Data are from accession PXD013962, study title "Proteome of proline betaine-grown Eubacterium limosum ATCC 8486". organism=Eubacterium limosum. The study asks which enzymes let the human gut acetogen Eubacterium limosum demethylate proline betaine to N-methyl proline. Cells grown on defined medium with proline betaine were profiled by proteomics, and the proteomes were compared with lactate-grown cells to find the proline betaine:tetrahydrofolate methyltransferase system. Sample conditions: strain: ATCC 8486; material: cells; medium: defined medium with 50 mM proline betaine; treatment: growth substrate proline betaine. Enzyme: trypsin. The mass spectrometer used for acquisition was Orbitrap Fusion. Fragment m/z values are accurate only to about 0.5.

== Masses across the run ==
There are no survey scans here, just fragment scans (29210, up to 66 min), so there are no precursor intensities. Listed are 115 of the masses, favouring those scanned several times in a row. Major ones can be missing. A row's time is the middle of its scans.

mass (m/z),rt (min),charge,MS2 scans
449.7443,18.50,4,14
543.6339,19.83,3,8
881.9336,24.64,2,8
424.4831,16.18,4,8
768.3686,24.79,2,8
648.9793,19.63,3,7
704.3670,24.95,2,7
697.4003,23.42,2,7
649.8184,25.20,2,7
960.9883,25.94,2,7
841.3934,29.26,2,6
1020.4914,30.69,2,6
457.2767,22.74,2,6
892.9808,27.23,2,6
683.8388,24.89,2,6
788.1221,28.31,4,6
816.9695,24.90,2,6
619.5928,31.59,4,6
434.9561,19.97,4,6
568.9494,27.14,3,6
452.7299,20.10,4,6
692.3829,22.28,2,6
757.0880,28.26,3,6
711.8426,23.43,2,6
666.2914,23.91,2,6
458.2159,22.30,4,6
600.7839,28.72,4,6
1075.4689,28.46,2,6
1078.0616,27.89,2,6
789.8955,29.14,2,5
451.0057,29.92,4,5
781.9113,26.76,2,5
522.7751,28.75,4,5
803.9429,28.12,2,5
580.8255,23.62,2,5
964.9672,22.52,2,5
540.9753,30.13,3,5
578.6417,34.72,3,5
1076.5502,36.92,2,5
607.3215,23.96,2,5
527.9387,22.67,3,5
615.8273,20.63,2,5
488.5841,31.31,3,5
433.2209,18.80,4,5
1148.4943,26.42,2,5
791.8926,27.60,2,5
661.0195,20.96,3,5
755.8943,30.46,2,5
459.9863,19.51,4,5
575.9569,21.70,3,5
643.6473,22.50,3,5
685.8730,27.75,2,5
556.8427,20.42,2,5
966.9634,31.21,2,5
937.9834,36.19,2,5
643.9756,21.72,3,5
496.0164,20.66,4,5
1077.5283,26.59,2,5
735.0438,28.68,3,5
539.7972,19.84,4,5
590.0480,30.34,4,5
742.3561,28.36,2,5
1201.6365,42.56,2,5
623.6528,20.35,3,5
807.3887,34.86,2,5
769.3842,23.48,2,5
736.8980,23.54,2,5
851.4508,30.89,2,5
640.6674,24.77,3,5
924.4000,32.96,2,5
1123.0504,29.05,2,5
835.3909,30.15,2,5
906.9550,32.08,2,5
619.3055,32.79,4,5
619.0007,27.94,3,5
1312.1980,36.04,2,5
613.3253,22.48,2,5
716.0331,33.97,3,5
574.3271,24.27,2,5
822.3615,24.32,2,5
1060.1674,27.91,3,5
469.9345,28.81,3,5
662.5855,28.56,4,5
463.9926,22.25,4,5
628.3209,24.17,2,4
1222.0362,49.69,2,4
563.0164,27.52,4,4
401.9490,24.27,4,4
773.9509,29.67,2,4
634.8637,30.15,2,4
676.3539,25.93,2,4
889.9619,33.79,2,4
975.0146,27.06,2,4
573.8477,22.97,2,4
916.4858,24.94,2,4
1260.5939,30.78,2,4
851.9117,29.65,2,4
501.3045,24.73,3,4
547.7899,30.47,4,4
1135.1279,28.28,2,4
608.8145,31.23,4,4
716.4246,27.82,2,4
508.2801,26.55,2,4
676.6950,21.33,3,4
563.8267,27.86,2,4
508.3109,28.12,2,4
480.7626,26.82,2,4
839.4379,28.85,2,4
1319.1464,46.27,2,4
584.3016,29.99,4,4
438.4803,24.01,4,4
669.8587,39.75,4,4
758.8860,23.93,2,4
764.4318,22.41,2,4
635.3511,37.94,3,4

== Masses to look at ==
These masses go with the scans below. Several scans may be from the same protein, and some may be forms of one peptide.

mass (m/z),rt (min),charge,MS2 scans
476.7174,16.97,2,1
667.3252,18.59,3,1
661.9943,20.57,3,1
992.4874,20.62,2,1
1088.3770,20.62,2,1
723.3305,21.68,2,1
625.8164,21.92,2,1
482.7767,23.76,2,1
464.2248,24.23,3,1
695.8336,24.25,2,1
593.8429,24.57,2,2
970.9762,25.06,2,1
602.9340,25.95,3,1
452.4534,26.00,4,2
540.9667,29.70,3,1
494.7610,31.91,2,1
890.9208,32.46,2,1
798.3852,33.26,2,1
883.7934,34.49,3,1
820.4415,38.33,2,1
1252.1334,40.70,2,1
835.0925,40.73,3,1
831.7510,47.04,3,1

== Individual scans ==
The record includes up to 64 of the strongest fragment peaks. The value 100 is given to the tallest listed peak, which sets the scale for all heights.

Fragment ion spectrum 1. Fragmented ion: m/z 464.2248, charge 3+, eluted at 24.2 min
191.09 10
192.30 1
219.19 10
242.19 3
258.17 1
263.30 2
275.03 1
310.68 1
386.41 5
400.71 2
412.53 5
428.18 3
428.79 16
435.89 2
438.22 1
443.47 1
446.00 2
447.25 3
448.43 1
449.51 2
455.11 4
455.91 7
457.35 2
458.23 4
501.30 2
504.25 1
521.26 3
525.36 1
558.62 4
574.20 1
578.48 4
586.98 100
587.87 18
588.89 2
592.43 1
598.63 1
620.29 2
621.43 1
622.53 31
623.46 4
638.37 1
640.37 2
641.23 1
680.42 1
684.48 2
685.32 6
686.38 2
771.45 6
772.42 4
Assignment: FAGNMVMDIHQK, probability 99%
Source protein: Alanine--tRNA ligase (alaS, A0AAC9QT51)
Assignments:
771.45  y6
386.41  y6++
501.30  y8++
586.98  y10++
622.53  y11++
219.19  b2
521.26  b5
620.29  b6
191.09  a2

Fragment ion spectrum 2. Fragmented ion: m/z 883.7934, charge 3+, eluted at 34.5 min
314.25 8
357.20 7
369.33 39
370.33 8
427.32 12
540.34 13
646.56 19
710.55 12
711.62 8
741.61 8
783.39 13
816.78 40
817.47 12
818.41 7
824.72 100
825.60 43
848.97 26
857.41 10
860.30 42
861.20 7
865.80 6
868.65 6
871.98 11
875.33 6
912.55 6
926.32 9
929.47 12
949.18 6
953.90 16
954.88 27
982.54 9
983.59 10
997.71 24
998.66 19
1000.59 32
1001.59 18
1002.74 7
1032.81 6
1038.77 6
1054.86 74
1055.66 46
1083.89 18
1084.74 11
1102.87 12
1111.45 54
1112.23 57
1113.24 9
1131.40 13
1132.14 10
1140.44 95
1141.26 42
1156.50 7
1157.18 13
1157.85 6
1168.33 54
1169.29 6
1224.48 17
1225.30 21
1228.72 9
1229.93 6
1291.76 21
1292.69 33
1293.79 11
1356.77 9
Assignment: SLLLINSGMAPMKPYFTGDEIPPR via the M+2 peak, probability 98%
Source protein: Alanine--tRNA ligase (alaS, A0AAC9QT51)
Assignments:
369.33  y3
783.39  y7
1291.76  y11
646.56  y11++
710.55  y12++
824.72  y14++
860.30  y15++
953.90  y17++
997.71  y18++
1054.86  y19++
1111.45  y20++
1224.48  y22++
816.78  y22+++
314.25  b3
427.32  b4
540.34  b5
741.61  b7
929.47  b9
1000.59  b10
1228.72  b12
1356.77  b13
1083.89  b20++
1140.44  b21++
912.55  b9-NH3
982.54  b10-H2O
983.59  b10-NH3
1131.40  b21-H2O++
370.33  y3 M+1
1001.59  b10 M+1

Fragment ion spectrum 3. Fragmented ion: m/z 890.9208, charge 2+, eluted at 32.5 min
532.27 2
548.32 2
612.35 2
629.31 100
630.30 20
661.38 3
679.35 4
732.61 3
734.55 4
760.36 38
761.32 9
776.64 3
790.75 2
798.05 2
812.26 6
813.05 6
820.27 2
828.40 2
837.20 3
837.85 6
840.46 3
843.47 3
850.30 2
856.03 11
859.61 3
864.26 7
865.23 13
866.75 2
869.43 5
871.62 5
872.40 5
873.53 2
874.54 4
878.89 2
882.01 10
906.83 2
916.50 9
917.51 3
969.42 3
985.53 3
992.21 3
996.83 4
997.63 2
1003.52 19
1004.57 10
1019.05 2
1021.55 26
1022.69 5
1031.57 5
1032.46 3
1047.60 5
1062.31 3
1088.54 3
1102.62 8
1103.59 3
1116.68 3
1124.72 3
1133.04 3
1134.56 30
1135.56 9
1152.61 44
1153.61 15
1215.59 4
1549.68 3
Assignment: SVTFMIADGVMPGNEGR, probability 99%
Source protein: Alanine--tRNA ligase (alaS, A0AAC9QT51)
Assignments:
532.27  y5
629.31  y6
760.36  y7
859.61  y8
916.50  y9
1031.57  y10
1102.62  y11
1215.59  y12
679.35  b6
1021.55  b10
1152.61  b11
1549.68  b15
612.35  y6-NH3
548.32  b5-H2O
661.38  b6-H2O
1003.52  b10-H2O
1134.56  b11-H2O
882.01  p-H2O++
630.30  y6 M+1
761.32  y7 M+1
917.51  y9 M+1
1004.57  b10-H2O M+1
1022.69  b10 M+1
1032.46  y10 M+1
1103.59  y11 M+1
1135.56  b11-H2O M+1
1153.61  b11 M+1

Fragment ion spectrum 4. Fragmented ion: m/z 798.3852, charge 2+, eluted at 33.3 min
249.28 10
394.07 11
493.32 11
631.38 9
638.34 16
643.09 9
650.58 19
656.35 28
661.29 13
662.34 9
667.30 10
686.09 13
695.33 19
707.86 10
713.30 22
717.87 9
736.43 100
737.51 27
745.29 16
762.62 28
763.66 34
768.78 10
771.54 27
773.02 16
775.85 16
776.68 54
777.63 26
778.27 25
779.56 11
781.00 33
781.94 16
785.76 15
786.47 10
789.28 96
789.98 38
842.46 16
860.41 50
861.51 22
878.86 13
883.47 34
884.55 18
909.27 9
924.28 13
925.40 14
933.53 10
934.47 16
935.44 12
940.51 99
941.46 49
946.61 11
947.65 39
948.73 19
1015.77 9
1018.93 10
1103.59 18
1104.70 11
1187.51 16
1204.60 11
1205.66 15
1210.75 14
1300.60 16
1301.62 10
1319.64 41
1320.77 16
Assignment: LYDTYGFPYDLTK, probability 99%
Source protein: Alanine--tRNA ligase (alaS, A0AAC9QT51)
Assignments:
736.43  y6
883.47  y7
940.51  y8
1103.59  y9
1204.60  y10
1319.64  y11
493.32  b4
656.35  b5
713.30  b6
860.41  b7
638.34  b5-H2O
695.33  b6-H2O
842.46  b7-H2O
249.28  a2
789.28  p-H2O++
737.51  y6 M+1
861.51  b7 M+1
884.55  y7 M+1
941.46  y8 M+1
1104.70  y9 M+1
1320.77  y11 M+1

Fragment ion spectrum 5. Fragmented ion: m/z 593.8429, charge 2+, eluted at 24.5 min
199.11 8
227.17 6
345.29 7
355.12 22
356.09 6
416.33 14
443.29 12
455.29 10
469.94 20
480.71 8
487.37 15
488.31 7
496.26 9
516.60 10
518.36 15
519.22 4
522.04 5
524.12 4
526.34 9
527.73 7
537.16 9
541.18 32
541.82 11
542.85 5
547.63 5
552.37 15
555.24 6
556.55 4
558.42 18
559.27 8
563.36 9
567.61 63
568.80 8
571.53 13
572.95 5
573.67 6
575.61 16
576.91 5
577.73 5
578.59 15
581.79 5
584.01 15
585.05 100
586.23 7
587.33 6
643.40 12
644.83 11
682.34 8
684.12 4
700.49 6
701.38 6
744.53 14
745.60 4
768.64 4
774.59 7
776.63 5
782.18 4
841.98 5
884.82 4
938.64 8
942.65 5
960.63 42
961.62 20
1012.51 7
Assignment: ILSETGVAAGIR, probability 99%
Source protein: Alanine--tRNA ligase (alaS, A0AAC9QT51)
Assignments:
345.29  y3
416.33  y4
487.37  y5
643.40  y7
744.53  y8
960.63  y10
227.17  b2
443.29  b4
700.49  b7
1012.51  b11
942.65  y10-H2O
526.34  b5-H2O
682.34  b7-H2O
585.05  p-H2O++
745.60  y8 M+1
961.62  y10 M+1

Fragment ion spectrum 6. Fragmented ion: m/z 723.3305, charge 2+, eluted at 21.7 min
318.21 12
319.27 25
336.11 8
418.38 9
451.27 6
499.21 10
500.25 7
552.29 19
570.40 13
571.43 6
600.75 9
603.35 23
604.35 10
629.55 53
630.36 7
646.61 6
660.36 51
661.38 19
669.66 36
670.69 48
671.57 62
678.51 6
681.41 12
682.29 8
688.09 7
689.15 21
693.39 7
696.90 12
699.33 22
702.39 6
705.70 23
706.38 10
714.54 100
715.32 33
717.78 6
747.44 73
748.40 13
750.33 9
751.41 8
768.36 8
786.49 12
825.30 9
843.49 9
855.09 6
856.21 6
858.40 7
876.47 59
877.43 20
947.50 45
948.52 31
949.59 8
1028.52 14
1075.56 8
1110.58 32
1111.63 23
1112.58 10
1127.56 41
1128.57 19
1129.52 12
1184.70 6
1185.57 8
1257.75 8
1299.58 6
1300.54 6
Assignment: TSFYAESGGQVGDK, probability 99%
Source protein: Alanine--tRNA ligase (alaS, A0AAC9QT51)
Assignments:
319.27  y3
418.38  y4
603.35  y6
660.36  y7
747.44  y8
876.47  y9
947.50  y10
1110.58  y11
1257.75  y12
629.55  y12++
336.11  b3
499.21  b4
570.40  b5
699.33  b6
786.49  b7
843.49  b8
1028.52  b10
1127.56  b11
1184.70  b12
1299.58  b13
858.40  y9-H2O
318.21  b3-H2O
552.29  b5-H2O
681.41  b6-H2O
768.36  b7-H2O
714.54  p-H2O++
571.43  b5 M+1
604.35  y6 M+1
661.38  y7 M+1
748.40  y8 M+1
877.43  y9 M+1
948.52  y10 M+1
1111.63  y11 M+1
1128.57  b11 M+1
1300.54  b13 M+1

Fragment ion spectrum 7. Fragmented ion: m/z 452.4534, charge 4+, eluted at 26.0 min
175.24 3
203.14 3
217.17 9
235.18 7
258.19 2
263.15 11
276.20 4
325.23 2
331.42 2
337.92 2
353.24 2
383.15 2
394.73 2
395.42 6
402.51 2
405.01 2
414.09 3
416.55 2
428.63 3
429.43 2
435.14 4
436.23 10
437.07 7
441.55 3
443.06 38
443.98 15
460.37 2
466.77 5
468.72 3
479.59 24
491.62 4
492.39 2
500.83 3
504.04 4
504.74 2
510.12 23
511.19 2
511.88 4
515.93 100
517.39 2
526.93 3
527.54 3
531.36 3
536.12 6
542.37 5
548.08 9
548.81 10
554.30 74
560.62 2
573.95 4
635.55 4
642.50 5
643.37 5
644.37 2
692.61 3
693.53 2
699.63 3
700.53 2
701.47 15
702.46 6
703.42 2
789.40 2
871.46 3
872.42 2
Assignment: FDFNHFQPMTHEEK, probability 99%
Source protein: Alanine--tRNA ligase (alaS, A0AAC9QT51)
Assignments:
276.20  y2
542.37  y4
871.46  y7
436.23  y7++
642.50  y10++
515.93  y12+++
263.15  b2
517.39  b8++
548.08  y13-H2O+++
235.18  a2
554.30  y13+++ or b13+++
872.42  y7 M+1

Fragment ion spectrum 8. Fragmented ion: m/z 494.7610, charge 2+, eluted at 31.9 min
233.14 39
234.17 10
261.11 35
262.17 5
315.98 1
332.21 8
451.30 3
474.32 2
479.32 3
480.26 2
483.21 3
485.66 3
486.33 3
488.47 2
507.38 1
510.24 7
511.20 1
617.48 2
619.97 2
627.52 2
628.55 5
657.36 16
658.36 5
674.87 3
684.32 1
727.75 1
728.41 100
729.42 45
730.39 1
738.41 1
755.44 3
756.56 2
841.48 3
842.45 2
Assignment: FLAFFESK, probability 99%
Source protein: Alanine--tRNA ligase (alaS, A0AAC9QT51)
Assignments:
234.17  y2
510.24  y4
657.36  y5
728.41  y6
841.48  y7
261.11  b2
332.21  b3
479.32  b4
755.44  b6
233.14  a2
451.30  a4
511.20  y4 M+1
658.36  y5 M+1
729.42  y6 M+1
756.56  b6 M+1

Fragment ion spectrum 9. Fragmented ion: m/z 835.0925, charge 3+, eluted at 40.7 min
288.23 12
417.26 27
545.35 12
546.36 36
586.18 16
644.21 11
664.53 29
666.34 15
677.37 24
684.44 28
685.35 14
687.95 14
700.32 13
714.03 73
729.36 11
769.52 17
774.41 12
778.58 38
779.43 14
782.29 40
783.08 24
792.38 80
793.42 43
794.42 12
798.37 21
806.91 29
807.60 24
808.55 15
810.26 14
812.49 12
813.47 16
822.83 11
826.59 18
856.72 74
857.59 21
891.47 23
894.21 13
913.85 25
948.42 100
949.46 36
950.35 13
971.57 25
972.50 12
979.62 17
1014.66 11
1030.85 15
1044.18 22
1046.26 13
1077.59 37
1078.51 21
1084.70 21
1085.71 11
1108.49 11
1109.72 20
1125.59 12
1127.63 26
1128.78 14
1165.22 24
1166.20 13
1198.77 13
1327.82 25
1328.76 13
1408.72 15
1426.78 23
Assignment: VTVIDGVQTTIAEVEGVDMEELR, probability 99%
Source protein: Alanine--tRNA ligase (alaS, A0AAC9QT51)
Assignments:
288.23  y2
417.26  y3
546.36  y4
677.37  y5
792.38  y6
891.47  y7
948.42  y8
1077.59  y9
1046.26  y19++
684.44  b7
812.49  b8
1014.66  b10
1127.63  b11
1198.77  b12
1327.82  b13
664.53  b13++
1426.78  b14
714.03  b14++
778.58  b15++
806.91  b16++
856.72  b17++
1044.18  b20++
1108.49  b21++
1165.22  b22++
774.41  y6-H2O
666.34  b7-H2O
769.52  b15-H2O++
979.62  b19++ or y18-H2O++
685.35  b7 M+1
793.42  y6 M+1
949.46  y8 M+1
1078.51  y9 M+1
1128.78  b11 M+1
1328.76  b13 M+1

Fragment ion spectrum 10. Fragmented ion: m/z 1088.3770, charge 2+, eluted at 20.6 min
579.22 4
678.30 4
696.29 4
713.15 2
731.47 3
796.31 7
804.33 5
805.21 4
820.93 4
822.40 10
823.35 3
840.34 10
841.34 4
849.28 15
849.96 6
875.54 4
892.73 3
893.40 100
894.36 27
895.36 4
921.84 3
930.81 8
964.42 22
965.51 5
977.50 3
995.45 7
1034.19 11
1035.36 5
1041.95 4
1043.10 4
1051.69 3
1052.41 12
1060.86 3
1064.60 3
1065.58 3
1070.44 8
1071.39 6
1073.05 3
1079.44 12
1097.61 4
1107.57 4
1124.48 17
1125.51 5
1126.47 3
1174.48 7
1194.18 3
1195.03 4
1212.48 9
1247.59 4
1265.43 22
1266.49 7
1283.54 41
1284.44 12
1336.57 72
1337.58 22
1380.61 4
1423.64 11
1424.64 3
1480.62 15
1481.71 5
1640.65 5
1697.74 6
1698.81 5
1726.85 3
Assignment: GEEYGC(+57.02)GSPDC(+57.02)APGC(+57.02)EC(+57.02)DR, probability 99%
Source protein: Alanine--tRNA ligase (alaS, A0AAC9QT51)
Assignments:
579.22  y4
796.31  y6
893.40  y7
964.42  y8
1124.48  y9
1336.57  y11
1423.64  y12
1480.62  y13
1640.65  y14
820.93  y14++
1697.74  y15
849.28  y15++
995.45  y17++
696.29  b6
840.34  b8
1052.41  b10
1212.48  b11
1283.54  b12
1380.61  b13
678.30  b6-H2O
822.40  b8-H2O
1265.43  b12-H2O
1079.44  p-H2O++
841.34  b8 M+1
894.36  y7 M+1
965.51  y8 M+1
1125.51  y9 M+1
1266.49  b12-H2O M+1
1284.44  b12 M+1
1337.58  y11 M+1
1424.64  y12 M+1
1481.71  y13 M+1
1698.81  y15 M+1

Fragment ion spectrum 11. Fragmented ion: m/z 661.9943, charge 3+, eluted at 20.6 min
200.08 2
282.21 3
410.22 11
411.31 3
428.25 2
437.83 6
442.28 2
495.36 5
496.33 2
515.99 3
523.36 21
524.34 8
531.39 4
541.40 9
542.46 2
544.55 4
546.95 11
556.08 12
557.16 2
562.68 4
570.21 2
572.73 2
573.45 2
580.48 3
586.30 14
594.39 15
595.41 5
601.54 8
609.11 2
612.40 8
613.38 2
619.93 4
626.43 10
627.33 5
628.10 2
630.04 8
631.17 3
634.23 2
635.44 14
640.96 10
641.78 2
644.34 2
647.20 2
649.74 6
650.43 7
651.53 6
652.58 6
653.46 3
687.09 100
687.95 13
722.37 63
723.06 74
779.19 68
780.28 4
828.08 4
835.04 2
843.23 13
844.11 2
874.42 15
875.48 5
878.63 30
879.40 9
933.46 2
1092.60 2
Assignment: EVAQIAGGGGGGRPDMAQAGGK, probability 99%
Source protein: Alanine--tRNA ligase (alaS, A0AAC9QT51)
Assignments:
531.39  y6
874.42  y9
437.83  y9++
515.99  y10++
544.55  y11++
572.73  y12++
601.54  y13++
630.04  y14++
687.09  y16++
722.37  y17++
779.19  y18++
843.23  y19++
878.63  y20++
586.30  y20+++
428.25  b4
541.40  b5
612.40  b6
556.08  b13++
282.21  b3-H2O
410.22  b4-H2O
523.36  b5-H2O
594.39  b6-H2O
1092.60  b13-H2O
546.95  b13-H2O++
542.46  b5 M+1
613.38  b6 M+1
875.48  y9 M+1

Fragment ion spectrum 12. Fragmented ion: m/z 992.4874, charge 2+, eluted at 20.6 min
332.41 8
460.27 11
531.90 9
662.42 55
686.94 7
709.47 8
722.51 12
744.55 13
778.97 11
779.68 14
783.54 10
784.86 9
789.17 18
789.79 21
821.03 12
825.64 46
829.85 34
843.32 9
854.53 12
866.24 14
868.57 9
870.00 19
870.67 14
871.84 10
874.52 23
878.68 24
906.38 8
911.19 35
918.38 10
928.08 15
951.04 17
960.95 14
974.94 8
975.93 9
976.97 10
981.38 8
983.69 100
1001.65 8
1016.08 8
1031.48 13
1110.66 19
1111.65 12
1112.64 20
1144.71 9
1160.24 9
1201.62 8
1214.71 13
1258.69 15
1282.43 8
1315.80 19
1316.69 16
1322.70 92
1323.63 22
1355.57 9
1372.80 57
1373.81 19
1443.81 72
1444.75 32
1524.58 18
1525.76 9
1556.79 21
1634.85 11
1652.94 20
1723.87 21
The same neutral mass as scan 11, in a different charge state and at about the same time. Recurring here: that scan's y9, y16++, y17++, y18++ and y20++.
Assignment: EVAQIAGGGGGGRPDMAQAGGK, probability 99%
Source protein: Alanine--tRNA ligase (alaS, A0AAC9QT51)
Assignments:
332.41  y4
460.27  y5
662.42  y7
874.52  y9
1144.71  y12
1201.62  y13
1258.69  y14
1315.80  y15
1372.80  y16
686.94  y16++
1443.81  y17
722.51  y17++
1556.79  y18
778.97  y18++
878.68  y20++
928.08  y21++
783.54  b9
1110.66  b13
1322.70  b15
1652.94  b18
1723.87  b19
709.47  b8-NH3
1634.85  b18-H2O
983.69  p-H2O++
1111.65  b13 M+1
1316.69  y15 M+1
1323.63  b15 M+1
1373.81  y16 M+1
1444.75  y17 M+1

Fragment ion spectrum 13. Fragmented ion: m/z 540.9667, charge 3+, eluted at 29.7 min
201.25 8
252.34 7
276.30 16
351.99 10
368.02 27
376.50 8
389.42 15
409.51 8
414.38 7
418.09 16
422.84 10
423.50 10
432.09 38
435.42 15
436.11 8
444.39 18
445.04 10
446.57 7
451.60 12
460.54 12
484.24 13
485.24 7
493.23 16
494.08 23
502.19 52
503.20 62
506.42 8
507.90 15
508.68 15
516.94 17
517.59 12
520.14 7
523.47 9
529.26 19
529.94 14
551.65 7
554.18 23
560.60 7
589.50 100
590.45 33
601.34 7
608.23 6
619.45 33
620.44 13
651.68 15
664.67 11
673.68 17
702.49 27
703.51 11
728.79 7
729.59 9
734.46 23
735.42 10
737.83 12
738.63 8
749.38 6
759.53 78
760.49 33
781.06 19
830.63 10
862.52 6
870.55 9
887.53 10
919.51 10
Assignment: FKETIDQGLSLLEK, probability 99%
Source protein: Alanine--tRNA ligase (alaS, A0AAC9QT51)
Assignments:
389.42  y3
589.50  y5
702.49  y6
351.99  y6++
759.53  y7
887.53  y8
444.39  y8++
502.19  y9++
506.42  b4
619.45  b5
734.46  b6
368.02  b6++
862.52  b7
432.09  b7++
919.51  b8
460.54  b8++
516.94  b9++
560.60  b10++
870.55  y8-NH3
601.34  b5-H2O
422.84  b7-H2O++
507.90  b9-H2O++
276.30  y2 or b2
664.67  b12-H2O++ or y12-H2O++
673.68  y12++ or b12++
737.83  y13++ or b13++
590.45  y5 M+1
620.44  b5 M+1
703.51  y6 M+1
735.42  b6 M+1
760.49  y7 M+1

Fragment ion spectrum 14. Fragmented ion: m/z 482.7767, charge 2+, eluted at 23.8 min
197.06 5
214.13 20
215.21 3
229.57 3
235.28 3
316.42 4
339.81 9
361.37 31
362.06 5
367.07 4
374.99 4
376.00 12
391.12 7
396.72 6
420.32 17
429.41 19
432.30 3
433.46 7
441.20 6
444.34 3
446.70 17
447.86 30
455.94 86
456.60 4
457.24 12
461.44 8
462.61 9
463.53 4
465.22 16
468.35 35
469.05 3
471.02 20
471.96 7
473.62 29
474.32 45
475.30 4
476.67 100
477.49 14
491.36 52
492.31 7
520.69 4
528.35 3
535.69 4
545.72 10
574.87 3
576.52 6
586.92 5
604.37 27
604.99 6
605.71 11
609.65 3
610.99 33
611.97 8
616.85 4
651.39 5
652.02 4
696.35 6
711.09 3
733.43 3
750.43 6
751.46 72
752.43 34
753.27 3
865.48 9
Assignment: VNFIATATK, probability 99%
Source protein: Alanine--tRNA ligase (alaS, A0AAC9QT51)
Assignments:
420.32  y4
491.36  y5
604.37  y6
751.46  y7
865.48  y8
214.13  b2
361.37  b3
733.43  y7-H2O
197.06  b2-NH3
457.24  b4-NH3
528.35  b5-NH3
492.31  y5 M+1
752.43  y7 M+1

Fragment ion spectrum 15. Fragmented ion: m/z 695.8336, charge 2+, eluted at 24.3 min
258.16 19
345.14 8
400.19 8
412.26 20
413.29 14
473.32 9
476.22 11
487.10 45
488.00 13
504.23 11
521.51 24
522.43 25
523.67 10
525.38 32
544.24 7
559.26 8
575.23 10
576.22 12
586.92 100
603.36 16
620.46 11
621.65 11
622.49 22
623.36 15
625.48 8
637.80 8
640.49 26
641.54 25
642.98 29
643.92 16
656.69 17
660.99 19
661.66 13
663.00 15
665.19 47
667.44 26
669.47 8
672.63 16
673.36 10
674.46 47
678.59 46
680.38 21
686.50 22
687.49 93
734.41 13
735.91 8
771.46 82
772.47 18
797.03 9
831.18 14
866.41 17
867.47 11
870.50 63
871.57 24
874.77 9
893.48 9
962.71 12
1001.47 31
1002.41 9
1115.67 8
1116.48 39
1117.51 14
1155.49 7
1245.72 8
Same neutral mass as scan 1, at another charge and at about the same time. The peaks in common include that scan's b6, y6 and y10++.
Assignment: FAGNMVMDIHQK, probability 99%
Source protein: Alanine--tRNA ligase (alaS, A0AAC9QT51)
Assignments:
412.26  y3
525.38  y4
640.49  y5
771.46  y6
870.50  y7
1001.47  y8
1115.67  y9
586.92  y10++
620.46  b6
866.41  b8
1116.48  b10
1155.49  y10-NH3
504.23  b5-NH3
603.36  b6-NH3
734.41  b7-NH3
258.16  b3-H2O or y2-NH3
772.47  y6 M+1
867.47  b8 M+1
871.57  y7 M+1
1002.41  y8 M+1
1117.51  b10 M+1

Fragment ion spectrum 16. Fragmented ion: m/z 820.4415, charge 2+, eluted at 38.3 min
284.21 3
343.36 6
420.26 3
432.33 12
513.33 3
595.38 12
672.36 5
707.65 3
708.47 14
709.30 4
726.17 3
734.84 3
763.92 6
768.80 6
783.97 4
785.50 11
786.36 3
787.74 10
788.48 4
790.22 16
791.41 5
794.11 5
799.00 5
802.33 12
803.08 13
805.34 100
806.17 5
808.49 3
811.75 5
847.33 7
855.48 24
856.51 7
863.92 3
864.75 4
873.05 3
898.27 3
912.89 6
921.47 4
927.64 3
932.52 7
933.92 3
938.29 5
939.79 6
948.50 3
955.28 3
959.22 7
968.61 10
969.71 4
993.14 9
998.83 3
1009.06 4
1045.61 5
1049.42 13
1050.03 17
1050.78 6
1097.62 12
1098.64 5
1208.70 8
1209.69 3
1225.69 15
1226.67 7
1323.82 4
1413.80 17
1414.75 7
Assignment: LLGMQELFLYDVAK, probability 99%
Source protein: Alanine--tRNA ligase (alaS, A0AAC9QT51)
Assignments:
432.33  y4
595.38  y5
708.47  y6
855.48  y7
968.61  y8
1097.62  y9
1225.69  y10
1413.80  y12
763.92  y13++
284.21  b3
672.36  b6
785.50  b7
932.52  b8
1045.61  b9
1323.82  b11
709.30  y6 M+1
786.36  b7 M+1
856.51  y7 M+1
969.71  y8 M+1
1098.64  y9 M+1
1226.67  y10 M+1
1414.75  y12 M+1

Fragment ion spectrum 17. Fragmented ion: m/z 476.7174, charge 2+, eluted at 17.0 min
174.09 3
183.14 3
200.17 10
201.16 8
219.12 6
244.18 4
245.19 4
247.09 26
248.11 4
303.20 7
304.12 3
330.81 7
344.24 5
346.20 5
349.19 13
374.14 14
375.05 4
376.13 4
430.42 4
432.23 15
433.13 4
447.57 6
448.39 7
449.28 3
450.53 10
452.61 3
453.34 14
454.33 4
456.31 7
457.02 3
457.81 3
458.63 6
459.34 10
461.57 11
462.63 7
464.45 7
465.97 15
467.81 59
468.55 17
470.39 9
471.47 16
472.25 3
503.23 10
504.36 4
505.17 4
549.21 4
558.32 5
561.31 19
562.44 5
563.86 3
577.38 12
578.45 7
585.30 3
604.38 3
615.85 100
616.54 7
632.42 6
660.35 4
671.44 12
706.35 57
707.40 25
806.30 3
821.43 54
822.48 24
Assignment: MDEEVTTK, probability 99%
Source protein: Alanine--tRNA ligase (alaS, A0AAC9QT51)
Assignments:
349.19  y3
448.39  y4
577.38  y5
706.35  y6
821.43  y7
247.09  b2
376.13  b3
505.17  b4
604.38  b5
806.30  b7
219.12  a2
467.81  p-H2O++
707.40  y6 M+1
822.48  y7 M+1

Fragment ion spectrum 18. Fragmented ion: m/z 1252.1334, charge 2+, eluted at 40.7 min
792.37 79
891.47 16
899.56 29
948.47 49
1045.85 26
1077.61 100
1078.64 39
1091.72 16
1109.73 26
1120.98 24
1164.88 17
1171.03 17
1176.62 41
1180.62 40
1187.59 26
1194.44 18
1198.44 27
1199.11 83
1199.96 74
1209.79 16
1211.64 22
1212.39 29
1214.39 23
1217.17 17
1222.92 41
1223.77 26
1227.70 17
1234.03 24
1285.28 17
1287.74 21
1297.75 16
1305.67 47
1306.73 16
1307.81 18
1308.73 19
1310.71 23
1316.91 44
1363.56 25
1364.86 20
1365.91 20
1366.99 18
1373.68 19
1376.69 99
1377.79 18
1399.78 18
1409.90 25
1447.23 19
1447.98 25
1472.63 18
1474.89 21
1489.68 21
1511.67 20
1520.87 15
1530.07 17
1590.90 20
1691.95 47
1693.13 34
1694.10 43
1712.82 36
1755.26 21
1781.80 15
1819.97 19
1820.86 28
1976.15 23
Same neutral mass as scan 9, in a different charge state and at about the same time. Recurring here: scan 9's y6, y7, y8 and y9.
Assignment: VTVIDGVQTTIAEVEGVDMEELR, probability 99%
Source protein: Alanine--tRNA ligase (alaS, A0AAC9QT51)
Assignments:
792.37  y6
891.47  y7
948.47  y8
1077.61  y9
1176.62  y10
1305.67  y11
1376.69  y12
1489.68  y13
1590.90  y14
1691.95  y15
1819.97  y16
1976.15  y18
1109.73  b11-H2O
1180.62  b12-H2O
1310.71  b13-NH3
1409.90  b14-NH3
1078.64  y9 M+1
1306.73  y11 M+1
1377.79  y12 M+1
1693.13  y15 M+1

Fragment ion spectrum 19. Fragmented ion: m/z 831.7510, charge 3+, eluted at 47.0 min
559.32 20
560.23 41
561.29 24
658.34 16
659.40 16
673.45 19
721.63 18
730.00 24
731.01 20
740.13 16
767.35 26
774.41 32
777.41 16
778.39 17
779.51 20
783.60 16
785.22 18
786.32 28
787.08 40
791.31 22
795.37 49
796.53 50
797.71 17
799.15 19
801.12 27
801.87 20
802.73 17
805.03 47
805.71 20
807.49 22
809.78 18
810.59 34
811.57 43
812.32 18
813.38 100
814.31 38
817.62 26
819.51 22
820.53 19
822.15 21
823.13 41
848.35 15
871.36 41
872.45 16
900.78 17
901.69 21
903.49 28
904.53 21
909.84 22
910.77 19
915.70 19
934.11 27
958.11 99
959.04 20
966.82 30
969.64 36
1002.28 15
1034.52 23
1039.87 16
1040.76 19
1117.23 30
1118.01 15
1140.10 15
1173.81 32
Assignment: unidentified

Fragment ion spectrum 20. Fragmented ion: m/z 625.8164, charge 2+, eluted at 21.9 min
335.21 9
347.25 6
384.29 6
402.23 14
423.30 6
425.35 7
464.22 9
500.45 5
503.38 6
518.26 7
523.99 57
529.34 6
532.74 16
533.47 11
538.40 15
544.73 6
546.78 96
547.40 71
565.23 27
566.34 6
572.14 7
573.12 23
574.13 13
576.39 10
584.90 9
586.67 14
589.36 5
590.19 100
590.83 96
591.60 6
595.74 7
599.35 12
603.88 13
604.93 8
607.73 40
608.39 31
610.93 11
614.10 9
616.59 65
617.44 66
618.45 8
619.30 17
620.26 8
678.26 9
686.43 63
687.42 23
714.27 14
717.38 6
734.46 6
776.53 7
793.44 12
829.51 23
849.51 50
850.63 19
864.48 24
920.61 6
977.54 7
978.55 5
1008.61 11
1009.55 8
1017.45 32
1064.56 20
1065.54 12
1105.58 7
Assignment: VSSGAYPELAEK, probability 99%
Source protein: Alanine--tRNA ligase (alaS, A0AAC9QT51)
Assignments:
347.25  y3
589.36  y5
686.43  y6
849.51  y7
425.35  y7++
920.61  y8
977.54  y9
1064.56  y10
532.74  y10++
576.39  y11++
402.23  b5
565.23  b6
384.29  b5-H2O
616.59  p-H2O++
566.34  b6 M+1
687.42  y6 M+1
850.63  y7 M+1
1065.54  y10 M+1

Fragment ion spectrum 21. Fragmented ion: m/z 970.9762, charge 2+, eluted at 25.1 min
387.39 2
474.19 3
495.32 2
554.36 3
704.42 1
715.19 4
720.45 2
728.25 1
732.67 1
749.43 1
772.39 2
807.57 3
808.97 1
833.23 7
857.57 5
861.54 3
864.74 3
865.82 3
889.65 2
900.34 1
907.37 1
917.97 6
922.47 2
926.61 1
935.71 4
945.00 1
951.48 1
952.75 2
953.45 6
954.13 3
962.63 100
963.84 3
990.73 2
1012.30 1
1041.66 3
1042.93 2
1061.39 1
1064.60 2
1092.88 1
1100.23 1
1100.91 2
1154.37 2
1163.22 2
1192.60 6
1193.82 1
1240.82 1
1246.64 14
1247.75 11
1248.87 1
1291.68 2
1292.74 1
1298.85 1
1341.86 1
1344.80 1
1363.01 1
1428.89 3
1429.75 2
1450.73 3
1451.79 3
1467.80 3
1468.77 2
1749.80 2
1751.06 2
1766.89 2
Assignment: QVLGDHVEQAGSFVSPDR, probability 99%
Source protein: Alanine--tRNA ligase (alaS, A0AAC9QT51)
Assignments:
474.19  y4
720.45  y6
807.57  y7
864.74  y8
935.71  y9
1192.60  y11
1428.89  y13
715.19  y13++
857.57  y16++
1467.80  b14
861.54  b8-NH3
1450.73  b14-NH3
1429.75  y13 M+1
1451.79  b14-NH3 M+1
1468.77  b14 M+1

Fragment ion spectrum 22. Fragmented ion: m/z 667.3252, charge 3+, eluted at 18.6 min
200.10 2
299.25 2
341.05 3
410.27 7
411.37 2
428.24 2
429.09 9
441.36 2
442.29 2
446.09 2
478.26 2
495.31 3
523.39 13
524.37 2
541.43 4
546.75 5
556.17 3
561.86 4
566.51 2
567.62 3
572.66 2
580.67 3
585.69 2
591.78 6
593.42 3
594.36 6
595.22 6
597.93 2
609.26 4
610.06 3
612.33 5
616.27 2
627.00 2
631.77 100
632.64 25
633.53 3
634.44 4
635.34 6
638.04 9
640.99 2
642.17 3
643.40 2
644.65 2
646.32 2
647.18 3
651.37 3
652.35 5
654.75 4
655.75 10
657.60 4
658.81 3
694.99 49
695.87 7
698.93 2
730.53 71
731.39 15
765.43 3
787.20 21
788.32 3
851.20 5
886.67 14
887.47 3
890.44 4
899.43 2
Relative to scan 11, the neutral mass is about 15.99 Da heavier. Recurring here: that scan's b5 and b6. Moved by the same mass, divided by the ion's charge: scan 11's y9 to 890.44, y14++ to 638.04, y16++ to 694.99, y17++ to 730.53, y18++ to 787.20.
Assignment: EVAQIAGGGGGGRPDM(+15.99)AQAGGK, probability 90%
Source protein: Alanine--tRNA ligase (alaS, A0AAC9QT51)
Assignments:
890.44  y9
638.04  y14++
694.99  y16++
730.53  y17++
787.20  y18++
886.67  y20++
541.43  b5
612.33  b6
410.27  b4-H2O
523.39  b5-H2O
594.36  b6-H2O
651.37  b7-H2O
765.43  b9-H2O
411.37  b4-H2O M+1

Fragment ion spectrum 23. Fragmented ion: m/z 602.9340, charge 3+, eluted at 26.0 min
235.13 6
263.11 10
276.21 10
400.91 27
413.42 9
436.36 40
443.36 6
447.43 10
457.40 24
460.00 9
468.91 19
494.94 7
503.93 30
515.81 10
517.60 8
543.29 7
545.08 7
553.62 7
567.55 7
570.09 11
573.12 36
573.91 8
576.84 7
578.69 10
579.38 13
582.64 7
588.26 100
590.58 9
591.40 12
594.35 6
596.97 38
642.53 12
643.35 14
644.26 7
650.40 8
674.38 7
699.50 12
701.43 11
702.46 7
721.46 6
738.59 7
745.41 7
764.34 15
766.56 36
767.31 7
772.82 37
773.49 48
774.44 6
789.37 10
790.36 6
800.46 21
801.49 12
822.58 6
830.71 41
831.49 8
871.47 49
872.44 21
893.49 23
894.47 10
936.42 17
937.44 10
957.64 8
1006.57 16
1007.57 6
The same neutral mass as scan 7, at another charge and at about the same time. Recurring here: scan 7's b2, b8++, y2, y7, y7++, y10++ and y12+++.
Assignment: FDFNHFQPMTHEEK, probability 99%
Source protein: Alanine--tRNA ligase (alaS, A0AAC9QT51)
Assignments:
276.21  y2
643.35  y5
871.47  y7
436.36  y7++
642.53  y10++
699.50  y11++
772.82  y12++
515.81  y12+++
263.11  b2
936.42  b7
468.91  b7++
517.60  b8++
766.56  b12++
235.13  a2
830.71  y13++ or b13++
596.97  p-H2O+++
872.44  y7 M+1
937.44  b7 M+1

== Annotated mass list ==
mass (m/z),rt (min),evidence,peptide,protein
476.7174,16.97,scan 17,MDEEVTTK,alaS
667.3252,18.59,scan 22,EVAQIAGGGGGGRPDM(+15.99)AQAGGK,alaS
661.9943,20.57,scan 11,EVAQIAGGGGGGRPDMAQAGGK,alaS
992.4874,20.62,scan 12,EVAQIAGGGGGGRPDMAQAGGK,alaS
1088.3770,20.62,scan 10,GEEYGC(+57.02)GSPDC(+57.02)APGC(+57.02)EC(+57.02)DR,alaS
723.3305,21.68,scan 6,TSFYAESGGQVGDK,alaS
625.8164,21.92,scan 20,VSSGAYPELAEK,alaS
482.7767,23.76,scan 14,VNFIATATK,alaS
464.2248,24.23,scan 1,FAGNMVMDIHQK,alaS
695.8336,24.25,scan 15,FAGNMVMDIHQK,alaS
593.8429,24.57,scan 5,ILSETGVAAGIR,alaS
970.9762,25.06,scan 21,QVLGDHVEQAGSFVSPDR,alaS
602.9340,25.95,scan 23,FDFNHFQPMTHEEK,alaS
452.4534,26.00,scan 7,FDFNHFQPMTHEEK,alaS
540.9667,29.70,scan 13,FKETIDQGLSLLEK,alaS
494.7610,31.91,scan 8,FLAFFESK,alaS
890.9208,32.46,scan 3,SVTFMIADGVMPGNEGR,alaS
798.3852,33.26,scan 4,LYDTYGFPYDLTK,alaS
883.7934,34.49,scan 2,SLLLINSGMAPMKPYFTGDEIPPR via the M+2 peak,alaS
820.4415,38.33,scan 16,LLGMQELFLYDVAK,alaS
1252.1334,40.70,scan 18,VTVIDGVQTTIAEVEGVDMEELR,alaS
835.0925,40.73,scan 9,VTVIDGVQTTIAEVEGVDMEELR,alaS
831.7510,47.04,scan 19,no label,-

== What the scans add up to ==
- Scans 1, 2, 3, 4, 5, 6, 7, 8, 9, 10, 11, 12, 13, 14, 15, 16, 17, 18, 20, 21, 22 and 23: 17 peptides of Alanine--tRNA ligase (alaS, A0AAC9QT51). These scans cover residues 13-20, 37-60, 177-195, 282-298, 315-328, 333-344, 359-372, 393-405, 497-510, 546-553, 578-595, 598-611, 684-695, 755-789, 814-822 and 837-858 of its 879 residues.